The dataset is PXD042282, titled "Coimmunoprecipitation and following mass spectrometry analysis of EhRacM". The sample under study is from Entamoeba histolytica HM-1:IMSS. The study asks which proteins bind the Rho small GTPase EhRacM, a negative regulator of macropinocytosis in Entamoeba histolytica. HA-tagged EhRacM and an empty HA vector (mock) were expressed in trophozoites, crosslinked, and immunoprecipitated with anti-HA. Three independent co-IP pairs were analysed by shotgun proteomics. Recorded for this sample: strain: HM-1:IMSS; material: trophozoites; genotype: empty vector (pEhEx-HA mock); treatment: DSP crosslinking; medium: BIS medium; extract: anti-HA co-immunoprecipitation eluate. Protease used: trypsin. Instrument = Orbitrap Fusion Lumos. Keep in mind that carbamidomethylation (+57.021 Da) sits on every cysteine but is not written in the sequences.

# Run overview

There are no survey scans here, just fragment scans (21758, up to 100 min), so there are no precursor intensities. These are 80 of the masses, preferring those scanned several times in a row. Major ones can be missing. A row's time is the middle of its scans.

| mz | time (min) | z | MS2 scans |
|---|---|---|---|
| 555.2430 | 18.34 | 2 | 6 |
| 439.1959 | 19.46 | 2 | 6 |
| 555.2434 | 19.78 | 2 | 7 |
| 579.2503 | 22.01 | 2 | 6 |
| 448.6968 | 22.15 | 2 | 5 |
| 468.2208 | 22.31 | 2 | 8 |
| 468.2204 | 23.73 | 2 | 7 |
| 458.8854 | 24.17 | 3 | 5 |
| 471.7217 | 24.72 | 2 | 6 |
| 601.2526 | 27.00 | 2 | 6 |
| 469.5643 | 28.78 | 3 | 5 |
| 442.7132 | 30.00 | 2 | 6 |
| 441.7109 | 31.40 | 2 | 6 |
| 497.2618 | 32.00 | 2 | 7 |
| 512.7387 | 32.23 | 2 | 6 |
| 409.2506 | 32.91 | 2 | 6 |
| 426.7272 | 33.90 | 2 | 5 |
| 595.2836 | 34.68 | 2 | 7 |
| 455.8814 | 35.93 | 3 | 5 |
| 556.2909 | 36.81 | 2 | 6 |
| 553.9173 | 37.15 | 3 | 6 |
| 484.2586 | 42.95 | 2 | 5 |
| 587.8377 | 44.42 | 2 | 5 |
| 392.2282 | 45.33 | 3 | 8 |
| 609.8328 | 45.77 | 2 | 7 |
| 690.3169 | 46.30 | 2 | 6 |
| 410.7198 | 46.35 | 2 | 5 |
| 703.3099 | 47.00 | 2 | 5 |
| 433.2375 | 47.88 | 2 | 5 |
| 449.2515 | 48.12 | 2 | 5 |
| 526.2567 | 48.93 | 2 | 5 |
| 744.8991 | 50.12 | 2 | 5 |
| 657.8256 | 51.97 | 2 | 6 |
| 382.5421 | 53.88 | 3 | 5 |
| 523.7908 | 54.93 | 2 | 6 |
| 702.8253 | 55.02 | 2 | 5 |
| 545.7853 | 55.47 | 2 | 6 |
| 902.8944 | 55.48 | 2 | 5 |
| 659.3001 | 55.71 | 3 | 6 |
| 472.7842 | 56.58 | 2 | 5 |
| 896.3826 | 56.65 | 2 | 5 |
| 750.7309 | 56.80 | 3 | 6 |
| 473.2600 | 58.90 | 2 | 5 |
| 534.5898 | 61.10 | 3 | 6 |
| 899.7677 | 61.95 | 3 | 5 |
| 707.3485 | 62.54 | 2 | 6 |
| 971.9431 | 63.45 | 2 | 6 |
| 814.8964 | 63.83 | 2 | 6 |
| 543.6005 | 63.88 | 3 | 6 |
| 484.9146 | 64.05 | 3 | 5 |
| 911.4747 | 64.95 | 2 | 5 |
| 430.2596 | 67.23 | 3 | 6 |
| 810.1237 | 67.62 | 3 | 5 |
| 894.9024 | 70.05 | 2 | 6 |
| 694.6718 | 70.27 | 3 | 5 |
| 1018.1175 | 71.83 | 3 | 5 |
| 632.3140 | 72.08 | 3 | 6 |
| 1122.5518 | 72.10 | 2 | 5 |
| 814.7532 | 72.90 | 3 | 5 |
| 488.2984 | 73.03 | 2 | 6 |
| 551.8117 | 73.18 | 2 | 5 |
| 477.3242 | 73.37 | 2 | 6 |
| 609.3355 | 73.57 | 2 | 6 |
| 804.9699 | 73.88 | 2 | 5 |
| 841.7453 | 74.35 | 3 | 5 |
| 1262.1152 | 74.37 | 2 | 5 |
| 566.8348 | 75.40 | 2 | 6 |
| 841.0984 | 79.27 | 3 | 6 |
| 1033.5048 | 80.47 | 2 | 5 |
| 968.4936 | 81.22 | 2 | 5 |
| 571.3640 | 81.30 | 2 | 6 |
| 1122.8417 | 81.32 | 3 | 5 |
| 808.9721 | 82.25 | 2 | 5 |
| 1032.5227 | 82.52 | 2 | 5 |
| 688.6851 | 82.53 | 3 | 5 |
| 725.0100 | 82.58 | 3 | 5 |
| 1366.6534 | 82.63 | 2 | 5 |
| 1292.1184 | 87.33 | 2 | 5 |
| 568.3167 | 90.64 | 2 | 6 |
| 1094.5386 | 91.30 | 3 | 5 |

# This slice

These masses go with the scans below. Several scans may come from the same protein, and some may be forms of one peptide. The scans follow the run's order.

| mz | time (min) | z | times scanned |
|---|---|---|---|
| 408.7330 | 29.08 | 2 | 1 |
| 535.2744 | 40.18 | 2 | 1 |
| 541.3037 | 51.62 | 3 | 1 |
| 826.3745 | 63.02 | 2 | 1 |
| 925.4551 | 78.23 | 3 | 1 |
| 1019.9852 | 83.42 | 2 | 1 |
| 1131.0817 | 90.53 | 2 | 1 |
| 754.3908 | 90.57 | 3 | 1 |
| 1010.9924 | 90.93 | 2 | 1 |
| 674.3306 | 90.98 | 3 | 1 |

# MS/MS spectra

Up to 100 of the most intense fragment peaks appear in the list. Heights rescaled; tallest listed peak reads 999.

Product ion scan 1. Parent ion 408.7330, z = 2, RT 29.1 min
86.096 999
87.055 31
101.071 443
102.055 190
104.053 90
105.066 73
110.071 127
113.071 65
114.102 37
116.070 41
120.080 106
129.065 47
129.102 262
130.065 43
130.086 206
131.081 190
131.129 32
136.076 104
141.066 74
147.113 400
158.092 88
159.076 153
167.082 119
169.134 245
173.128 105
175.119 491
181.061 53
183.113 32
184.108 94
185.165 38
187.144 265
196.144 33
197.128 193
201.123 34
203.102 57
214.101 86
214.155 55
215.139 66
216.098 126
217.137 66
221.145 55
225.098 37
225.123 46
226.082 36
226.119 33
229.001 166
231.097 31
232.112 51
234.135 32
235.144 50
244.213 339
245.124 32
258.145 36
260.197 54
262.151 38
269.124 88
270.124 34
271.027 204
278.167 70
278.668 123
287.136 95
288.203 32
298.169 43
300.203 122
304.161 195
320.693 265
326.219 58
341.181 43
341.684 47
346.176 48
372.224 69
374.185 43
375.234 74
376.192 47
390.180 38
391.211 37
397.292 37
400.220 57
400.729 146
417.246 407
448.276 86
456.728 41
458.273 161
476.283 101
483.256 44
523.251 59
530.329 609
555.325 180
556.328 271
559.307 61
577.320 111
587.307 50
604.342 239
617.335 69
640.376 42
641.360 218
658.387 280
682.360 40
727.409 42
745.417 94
Ion assignments:
86.096,imm L/I
102.055,imm E
158.092,y1-NH3
175.119,y1
287.136,y2-NH3
304.161,y2
372.224,a4
400.220,b4
417.246,y3
727.409,y6-H2O
745.417,y6
Sequence: AEKAIER
How sure: low

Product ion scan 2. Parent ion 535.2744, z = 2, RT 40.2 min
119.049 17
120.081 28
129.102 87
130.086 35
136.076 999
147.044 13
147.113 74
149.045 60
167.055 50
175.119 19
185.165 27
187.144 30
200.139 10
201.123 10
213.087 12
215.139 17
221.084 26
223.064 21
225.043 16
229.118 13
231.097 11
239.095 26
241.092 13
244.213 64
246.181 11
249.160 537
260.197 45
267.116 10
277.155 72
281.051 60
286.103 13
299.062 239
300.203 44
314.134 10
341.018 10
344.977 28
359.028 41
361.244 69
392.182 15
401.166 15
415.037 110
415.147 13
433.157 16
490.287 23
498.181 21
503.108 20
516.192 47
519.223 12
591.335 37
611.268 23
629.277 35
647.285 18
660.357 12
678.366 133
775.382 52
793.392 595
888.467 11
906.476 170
Ion assignments:
129.102,y1-H2O
130.086,y1-NH3
136.076,imm Y
147.113,y1
187.144,TL-CO internal
201.123,LD-CO internal
213.087,TE-H2O internal
215.139,TL internal
229.118,LD internal
231.097,TE internal
249.160,a2
260.197,y2
277.155,b2
361.244,y3
392.182,b3
433.157,DSTE internal
490.287,y4
591.335,y5
660.357,y6-H2O
678.366,y6
775.382,y7-H2O
793.392,y7
888.467,y8-H2O
906.476,y8
Sequence: YLDSTETLK
How sure: very high

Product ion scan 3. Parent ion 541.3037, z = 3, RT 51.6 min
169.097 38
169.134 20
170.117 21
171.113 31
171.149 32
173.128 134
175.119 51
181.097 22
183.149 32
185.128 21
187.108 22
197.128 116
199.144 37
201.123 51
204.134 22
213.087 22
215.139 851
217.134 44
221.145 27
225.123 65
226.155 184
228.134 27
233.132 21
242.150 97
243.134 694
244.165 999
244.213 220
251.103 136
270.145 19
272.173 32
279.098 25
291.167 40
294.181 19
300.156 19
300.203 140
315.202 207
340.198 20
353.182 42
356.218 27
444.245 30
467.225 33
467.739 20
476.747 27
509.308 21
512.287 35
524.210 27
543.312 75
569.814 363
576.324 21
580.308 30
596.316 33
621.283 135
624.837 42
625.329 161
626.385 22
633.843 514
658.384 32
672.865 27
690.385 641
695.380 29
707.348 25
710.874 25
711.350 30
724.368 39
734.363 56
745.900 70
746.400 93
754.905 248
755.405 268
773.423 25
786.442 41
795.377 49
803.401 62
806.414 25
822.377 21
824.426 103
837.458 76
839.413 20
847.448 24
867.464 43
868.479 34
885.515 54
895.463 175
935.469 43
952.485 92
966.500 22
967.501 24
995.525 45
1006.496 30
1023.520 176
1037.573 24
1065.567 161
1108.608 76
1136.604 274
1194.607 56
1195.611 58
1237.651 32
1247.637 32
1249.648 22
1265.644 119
Ion assignments:
169.097,AP internal
171.113,GI internal
213.087,PD internal
215.139,a2
225.123,b2-H2O
226.155,y2-H2O
228.134,GGI internal
242.150,IQ internal
243.134,b2
244.165,y2
300.156,VEA internal
315.202,y3
356.218,b3
444.245,y4
543.312,y5
569.814,y11²⁺
580.308,b6-H2O
624.837,y12-H2O²⁺
625.329,y12-NH3²⁺
633.843,y12²⁺
690.385,y13²⁺
745.900,y14-H2O²⁺
746.400,y14-H2O²⁺ isotope
754.905,y14²⁺
755.405,y14²⁺ isotope
1249.648,y12-NH3
Sequence: LEIQGGIRPDVEAPK
How sure: very high

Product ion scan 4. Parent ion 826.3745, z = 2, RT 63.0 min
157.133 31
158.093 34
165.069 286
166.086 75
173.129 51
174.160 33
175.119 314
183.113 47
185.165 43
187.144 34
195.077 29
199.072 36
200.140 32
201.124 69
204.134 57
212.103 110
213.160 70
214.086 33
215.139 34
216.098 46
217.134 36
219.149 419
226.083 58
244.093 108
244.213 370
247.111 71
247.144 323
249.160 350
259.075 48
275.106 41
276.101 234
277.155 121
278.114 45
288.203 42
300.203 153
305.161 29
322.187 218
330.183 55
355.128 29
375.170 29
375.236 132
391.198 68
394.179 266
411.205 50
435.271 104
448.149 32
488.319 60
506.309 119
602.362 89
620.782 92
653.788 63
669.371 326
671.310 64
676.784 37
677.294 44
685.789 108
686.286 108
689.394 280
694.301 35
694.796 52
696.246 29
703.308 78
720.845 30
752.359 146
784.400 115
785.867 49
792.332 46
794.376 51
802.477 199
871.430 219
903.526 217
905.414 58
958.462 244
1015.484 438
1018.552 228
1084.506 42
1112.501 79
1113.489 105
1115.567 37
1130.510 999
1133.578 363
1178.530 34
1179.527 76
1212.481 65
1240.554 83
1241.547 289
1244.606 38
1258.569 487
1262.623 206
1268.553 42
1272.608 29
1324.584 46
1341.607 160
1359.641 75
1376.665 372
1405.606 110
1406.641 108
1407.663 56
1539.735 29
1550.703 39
Ion assignments:
158.093,y1-NH3
175.119,y1
216.098,QN(+0.98)-CO internal
219.149,a2
244.093,QN(+0.98) internal
247.111,VM(+15.99) internal
247.144,b2
276.101,M(+15.99)Q internal
305.161,y2-NH3
322.187,y2
330.183,b3-CH4SO
375.170,VM(+15.99)Q internal
394.179,b3
435.271,y3
448.149,M(+15.99)QN(+0.98)G internal
506.309,y4
620.782,y11-H2O²⁺
669.371,y5
671.310,y12-CH4SO²⁺
694.301,y12-H2O²⁺
694.796,y12-NH3²⁺
703.308,y12²⁺
784.400,y6
794.376,p-CH4SO²⁺
871.430,y7
958.462,y8
1015.484,y9
1112.501,y10-H2O
1113.489,y10-NH3
1130.510,y10
1240.554,y11-H2O
1241.547,y11-NH3
1258.569,y11
1341.607,y12-CH4SO
1405.606,y12
Sequence: FVM(+15.99)QN(+0.98)GSSDYAIFR
How sure: very high

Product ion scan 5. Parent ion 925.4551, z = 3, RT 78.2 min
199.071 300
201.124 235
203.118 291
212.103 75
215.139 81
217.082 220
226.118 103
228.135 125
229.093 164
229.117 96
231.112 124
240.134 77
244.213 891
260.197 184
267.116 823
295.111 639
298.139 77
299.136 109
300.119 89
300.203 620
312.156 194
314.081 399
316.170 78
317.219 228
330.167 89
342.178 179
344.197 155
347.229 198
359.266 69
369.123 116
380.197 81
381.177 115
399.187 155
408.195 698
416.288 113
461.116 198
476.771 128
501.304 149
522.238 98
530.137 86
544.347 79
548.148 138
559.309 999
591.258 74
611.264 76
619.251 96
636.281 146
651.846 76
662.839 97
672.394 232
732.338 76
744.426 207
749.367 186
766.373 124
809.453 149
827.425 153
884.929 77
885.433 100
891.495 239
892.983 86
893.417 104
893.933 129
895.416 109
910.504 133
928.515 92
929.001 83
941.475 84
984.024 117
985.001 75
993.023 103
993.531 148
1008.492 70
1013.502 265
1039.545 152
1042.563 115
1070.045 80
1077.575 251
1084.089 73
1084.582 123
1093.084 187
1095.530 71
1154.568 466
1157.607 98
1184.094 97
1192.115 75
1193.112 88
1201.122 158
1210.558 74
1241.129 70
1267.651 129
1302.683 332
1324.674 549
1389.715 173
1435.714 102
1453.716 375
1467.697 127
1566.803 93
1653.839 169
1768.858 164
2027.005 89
Ion assignments:
201.124,SI internal
228.135,IN internal
229.093,NN internal
229.117,ID internal
231.112,b2-CH4SO
260.197,y2
267.116,a2
295.111,b2
300.119,PDS internal
312.156,SLE-H2O internal
330.167,SLE internal
342.178,INN internal
344.197,b3-CH4SO
347.229,y3
380.197,a3
408.195,b3
522.238,b4
559.309,y5
619.251,b5-NH3
636.281,b5
662.839,y12²⁺
672.394,y6
732.338,b6-NH3
749.367,b6
809.453,y7
827.425,y15²⁺
884.929,y16²⁺
885.433,y16²⁺ isotope
893.417,b8
910.504,y8
941.475,y17²⁺
985.001,y18²⁺
1013.502,y19²⁺
1039.545,y9
1070.045,y20²⁺
1154.568,y10
1184.094,y22²⁺
1267.651,y11
1324.674,y12
1435.714,y13-H2O
1453.716,y13
1566.803,y14
1653.839,y15
1768.858,y16
Sequence: M(+15.99)FINNLGSIDSLEGIDETHLPDSLK
How sure: very high

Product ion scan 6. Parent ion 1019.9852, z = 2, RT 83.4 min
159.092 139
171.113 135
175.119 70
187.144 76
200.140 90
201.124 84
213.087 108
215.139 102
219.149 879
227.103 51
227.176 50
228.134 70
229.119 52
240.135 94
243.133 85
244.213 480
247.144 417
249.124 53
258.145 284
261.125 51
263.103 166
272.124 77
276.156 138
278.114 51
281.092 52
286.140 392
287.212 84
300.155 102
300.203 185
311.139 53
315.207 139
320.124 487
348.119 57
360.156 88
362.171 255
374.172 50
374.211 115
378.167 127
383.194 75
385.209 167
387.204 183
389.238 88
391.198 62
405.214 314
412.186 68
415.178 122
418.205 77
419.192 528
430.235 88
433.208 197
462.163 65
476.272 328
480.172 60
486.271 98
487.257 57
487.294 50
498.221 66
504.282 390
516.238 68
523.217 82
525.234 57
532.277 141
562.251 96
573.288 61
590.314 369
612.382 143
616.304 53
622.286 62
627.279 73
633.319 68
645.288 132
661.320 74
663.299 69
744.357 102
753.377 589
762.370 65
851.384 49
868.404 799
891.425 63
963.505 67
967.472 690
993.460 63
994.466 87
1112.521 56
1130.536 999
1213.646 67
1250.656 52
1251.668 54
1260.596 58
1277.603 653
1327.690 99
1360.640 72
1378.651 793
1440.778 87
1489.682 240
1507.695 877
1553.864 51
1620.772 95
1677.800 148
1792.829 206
Ion assignments:
171.113,GI internal
201.124,SL internal
215.139,IE-CO internal
219.149,a2
243.133,IE internal
247.144,b2
249.124,TF internal
258.145,y2-H2O
263.103,FD internal
276.156,y2
278.114,YN internal
286.140,DGI internal
300.155,GIE internal
311.139,FY internal
320.124,FDG internal
360.156,ETF-H2O internal
362.171,b3
378.167,ETF internal
389.238,y3
391.198,a4
412.186,TFY internal
419.192,b4
433.208,FDGI internal
476.272,y4
480.172,DYNS internal
504.282,a5
525.234,FYVD internal
532.277,b5
573.288,y5-NH3
590.314,y5
633.319,a6
661.320,b6
744.357,b7-H2O
753.377,y6
762.370,b7
851.384,y7-NH3
868.404,y7
891.425,b8-H2O
967.472,y8
1112.521,y9-H2O
1130.536,y9
1277.603,y10
1360.640,y11-H2O
1378.651,y11
1489.682,y12-H2O
1507.695,y12
1620.772,y13
1677.800,y14
1792.829,y15
Sequence: VFDGIETFYVDYNSLEK
How sure: very high

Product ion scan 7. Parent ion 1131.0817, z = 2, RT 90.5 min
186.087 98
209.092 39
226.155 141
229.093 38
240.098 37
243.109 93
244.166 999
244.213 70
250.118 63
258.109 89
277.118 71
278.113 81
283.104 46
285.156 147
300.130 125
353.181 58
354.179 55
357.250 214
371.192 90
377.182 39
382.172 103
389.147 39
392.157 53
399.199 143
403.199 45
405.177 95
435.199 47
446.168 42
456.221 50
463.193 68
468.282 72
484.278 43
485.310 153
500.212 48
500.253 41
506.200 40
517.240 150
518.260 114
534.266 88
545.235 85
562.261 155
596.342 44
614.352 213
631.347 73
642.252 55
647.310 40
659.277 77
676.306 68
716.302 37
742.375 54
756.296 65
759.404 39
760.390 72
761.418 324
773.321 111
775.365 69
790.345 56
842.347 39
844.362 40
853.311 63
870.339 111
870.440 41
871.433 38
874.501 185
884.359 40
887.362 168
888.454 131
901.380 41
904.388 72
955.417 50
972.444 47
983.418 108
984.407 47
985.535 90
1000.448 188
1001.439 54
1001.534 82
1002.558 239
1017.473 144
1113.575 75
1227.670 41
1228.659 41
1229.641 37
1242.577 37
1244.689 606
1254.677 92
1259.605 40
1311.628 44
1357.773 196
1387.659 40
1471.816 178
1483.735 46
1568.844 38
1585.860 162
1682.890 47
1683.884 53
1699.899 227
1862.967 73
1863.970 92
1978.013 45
Ion assignments:
186.087,GQ internal
226.155,y2-H2O
229.093,NN internal
240.098,EQ-H2O internal
243.109,QN internal
244.166,y2
250.118,NY-CO internal
258.109,EQ internal
277.118,FE internal
278.113,NY internal
285.156,b3
300.130,GQN internal
353.181,IEQ-H2O internal
357.250,y3
371.192,IEQ internal
382.172,b4-NH3
392.157,NYN internal
399.199,b4
405.177,FEQ internal
456.221,NNNI internal
463.193,GQNY internal
468.282,y4-NH3
484.278,IIEQ internal
485.310,y4
506.200,NYNN internal
518.260,EQLF internal
534.266,a5
545.235,b5-NH3
562.261,b5
596.342,y5-H2O
614.352,y5
659.277,b6-NH3
676.306,b6
761.418,y6
773.321,b7-NH3
790.345,b7
874.501,y7
887.362,b8-NH3
904.388,b8
985.535,y8-NH3
1000.448,b9-NH3
1002.558,y8
1017.473,b9
1227.670,y10-NH3
1242.577,b11-NH3
1244.689,y10
1259.605,b11
1357.773,y11
1387.659,b12
1471.816,y12
1568.844,y13-NH3
1585.860,y13
1682.890,y14-NH3
1683.884,y14-NH3 isotope
1699.899,y14
1862.967,y15
1863.970,y15 isotope
Sequence: VGQNYNNNIIEQLFEQLPK
How sure: very high

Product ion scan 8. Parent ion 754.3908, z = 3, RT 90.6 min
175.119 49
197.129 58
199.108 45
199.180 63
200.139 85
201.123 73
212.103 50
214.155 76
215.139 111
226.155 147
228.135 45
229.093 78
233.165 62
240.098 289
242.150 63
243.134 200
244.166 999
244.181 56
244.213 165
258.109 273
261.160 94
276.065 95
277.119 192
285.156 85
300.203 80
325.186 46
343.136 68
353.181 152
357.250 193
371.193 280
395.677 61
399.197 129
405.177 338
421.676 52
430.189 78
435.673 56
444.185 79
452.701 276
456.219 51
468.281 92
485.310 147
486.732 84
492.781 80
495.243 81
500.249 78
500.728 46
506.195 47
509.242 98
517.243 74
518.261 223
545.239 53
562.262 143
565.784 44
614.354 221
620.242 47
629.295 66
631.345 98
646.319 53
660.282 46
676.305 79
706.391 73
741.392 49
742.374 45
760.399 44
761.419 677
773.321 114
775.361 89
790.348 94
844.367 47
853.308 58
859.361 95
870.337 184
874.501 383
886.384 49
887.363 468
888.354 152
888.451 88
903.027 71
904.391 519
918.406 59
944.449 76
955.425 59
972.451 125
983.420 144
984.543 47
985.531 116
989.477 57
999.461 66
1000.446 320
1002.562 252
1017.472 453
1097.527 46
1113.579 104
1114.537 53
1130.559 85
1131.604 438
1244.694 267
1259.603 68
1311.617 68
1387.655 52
The same neutral mass as scan 7, at another charge and at about the same time. The peaks in common include that scan's y2, y3, y4, y5, y6, y7, y8 and y10.
Ion assignments:
200.139,NI-CO internal
214.155,QL-CO internal
215.139,IE-CO internal
226.155,y2-H2O
228.135,NI internal
229.093,NN internal
233.165,LF-CO internal
240.098,EQ-H2O internal
242.150,QL internal
243.134,IE internal
244.166,y2
258.109,EQ internal
261.160,LF internal
277.119,FE internal
285.156,b3
343.136,NNN internal
353.181,IEQ-H2O internal
357.250,y3
371.193,IEQ internal
399.197,b4
405.177,FEQ internal
456.219,NNNI internal
468.281,y4-NH3
485.310,y4
492.781,y8-H2O²⁺
518.261,EQLF internal
545.239,b5-NH3
562.262,b5
614.354,y5
676.305,b6
761.419,y6
773.321,b7-NH3
790.348,b7
874.501,y7
886.384,b8-H2O
887.363,b8-NH3
904.391,b8
984.543,y8-H2O
985.531,y8-NH3
989.477,a9
999.461,b9-H2O
1000.446,b9-NH3
1002.562,y8
1017.472,b9
1130.559,b10
1131.604,y9
1244.694,y10
1259.603,b11
1387.655,b12
Sequence: VGQNYNNNIIEQLFEQLPK
How sure: very high

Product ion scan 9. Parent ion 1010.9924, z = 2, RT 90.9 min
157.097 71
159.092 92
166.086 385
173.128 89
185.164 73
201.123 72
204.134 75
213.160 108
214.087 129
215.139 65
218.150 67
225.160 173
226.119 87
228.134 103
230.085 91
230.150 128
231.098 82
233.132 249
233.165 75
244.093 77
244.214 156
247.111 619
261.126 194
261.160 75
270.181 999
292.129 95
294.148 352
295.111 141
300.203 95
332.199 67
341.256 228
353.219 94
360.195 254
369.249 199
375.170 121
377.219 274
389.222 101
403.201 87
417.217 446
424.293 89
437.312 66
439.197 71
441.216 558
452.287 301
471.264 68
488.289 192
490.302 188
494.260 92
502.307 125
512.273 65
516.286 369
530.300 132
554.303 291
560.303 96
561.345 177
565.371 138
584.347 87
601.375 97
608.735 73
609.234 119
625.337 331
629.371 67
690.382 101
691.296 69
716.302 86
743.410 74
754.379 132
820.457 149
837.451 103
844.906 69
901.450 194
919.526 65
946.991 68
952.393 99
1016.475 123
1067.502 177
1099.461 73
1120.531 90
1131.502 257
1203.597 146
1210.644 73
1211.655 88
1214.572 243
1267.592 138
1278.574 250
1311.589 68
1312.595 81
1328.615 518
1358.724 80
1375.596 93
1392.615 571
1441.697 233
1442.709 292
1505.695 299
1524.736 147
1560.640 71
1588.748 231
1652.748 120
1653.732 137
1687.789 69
Ion assignments:
157.097,b2
230.150,y2-CH4SO
270.181,b3
294.148,y2
332.199,ALF internal
341.256,a4
360.195,IVM(+15.99) internal
369.249,b4
375.170,M(+15.99)IN internal
377.219,y3-CH4SO
417.217,GIVM(+15.99) internal
441.216,y3
452.287,b5-CH4SO
488.289,a5
490.302,y4-CH4SO
516.286,b5
554.303,y4
565.371,b6-CH4SO
601.375,a6
625.337,y5
629.371,b6
690.382,y6-CH4SO
743.410,b7
754.379,y6
837.451,y7-CH4SO
901.450,y7
1016.475,y8
1067.502,y9-CH4SO
1120.531,b10
1131.502,y9
1203.597,b11-CH4SO
1214.572,y10-CH4SO
1267.592,b11
1278.574,y10
1328.615,y11-CH4SO
1375.596,y11-NH3
1392.615,y11
1441.697,y12-CH4SO
1442.709,y12-CH4SO isotope
1505.695,y12
1652.748,y13
Sequence: VGIVM(+15.99)INFDDFEALFM(+15.99)K
How sure: very high

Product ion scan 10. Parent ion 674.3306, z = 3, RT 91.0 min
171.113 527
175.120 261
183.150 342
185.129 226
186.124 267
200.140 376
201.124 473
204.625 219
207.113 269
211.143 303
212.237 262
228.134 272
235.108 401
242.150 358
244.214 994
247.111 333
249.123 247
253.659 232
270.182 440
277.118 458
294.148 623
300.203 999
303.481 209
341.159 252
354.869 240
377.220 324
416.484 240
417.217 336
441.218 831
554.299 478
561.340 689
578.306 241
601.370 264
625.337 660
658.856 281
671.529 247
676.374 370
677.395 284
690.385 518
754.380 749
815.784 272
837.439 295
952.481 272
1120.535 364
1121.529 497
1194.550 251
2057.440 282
The same neutral mass as scan 9, in a different charge state and at about the same time. Recurring here: that scan's b3, b10, y2, y3, y4, y5 and y6.
Ion assignments:
270.182,b3
277.118,y2-NH3
294.148,y2
377.220,y3-CH4SO
417.217,GIVM(+15.99) internal
441.218,y3
554.299,y4
561.340,y5-CH4SO
625.337,y5
690.385,y6-CH4SO
754.380,y6
952.481,y8-CH4SO
1120.535,b10
1121.529,b10 isotope
Sequence: VGIVM(+15.99)INFDDFEALFM(+15.99)K
How sure: high

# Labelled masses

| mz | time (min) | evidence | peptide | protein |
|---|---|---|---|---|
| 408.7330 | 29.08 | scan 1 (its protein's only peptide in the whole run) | AEKAIER (only a guess) | Uncharacterized protein (C4M7E0), if the peptide is right (rests on one peptide) |
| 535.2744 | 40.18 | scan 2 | YLDSTETLK | Uncharacterized protein (C4MAL8) |
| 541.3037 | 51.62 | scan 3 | LEIQGGIRPDVEAPK | Uncharacterized protein (C4MAL8) |
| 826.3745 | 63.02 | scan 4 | FVM(+15.99)QN(+0.98)GSSDYAIFR | Uncharacterized protein (C4MAL8) |
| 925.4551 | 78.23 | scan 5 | M(+15.99)FINNLGSIDSLEGIDETHLPDSLK | Uncharacterized protein (C4MAL8) |
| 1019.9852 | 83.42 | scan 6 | VFDGIETFYVDYNSLEK | Uncharacterized protein (C4MAL8) |
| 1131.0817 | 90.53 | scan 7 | VGQNYNNNIIEQLFEQLPK | Uncharacterized protein (C4MAL8) |
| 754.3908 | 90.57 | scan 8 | VGQNYNNNIIEQLFEQLPK | Uncharacterized protein (C4MAL8) |
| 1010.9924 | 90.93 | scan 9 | VGIVM(+15.99)INFDDFEALFM(+15.99)K | Uncharacterized protein (C4MAL8) |
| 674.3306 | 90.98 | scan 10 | VGIVM(+15.99)INFDDFEALFM(+15.99)K | Uncharacterized protein (C4MAL8) |

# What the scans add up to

- Scans 2, 3, 4, 5, 6, 7, 8, 9 and 10: 7 peptides of Uncharacterized protein (EHI_123280, C4MAL8). These scans cover residues 6-14, 59-75, 92-105, 139-157, 215-231, 268-282 and 319-343 of its 355 residues.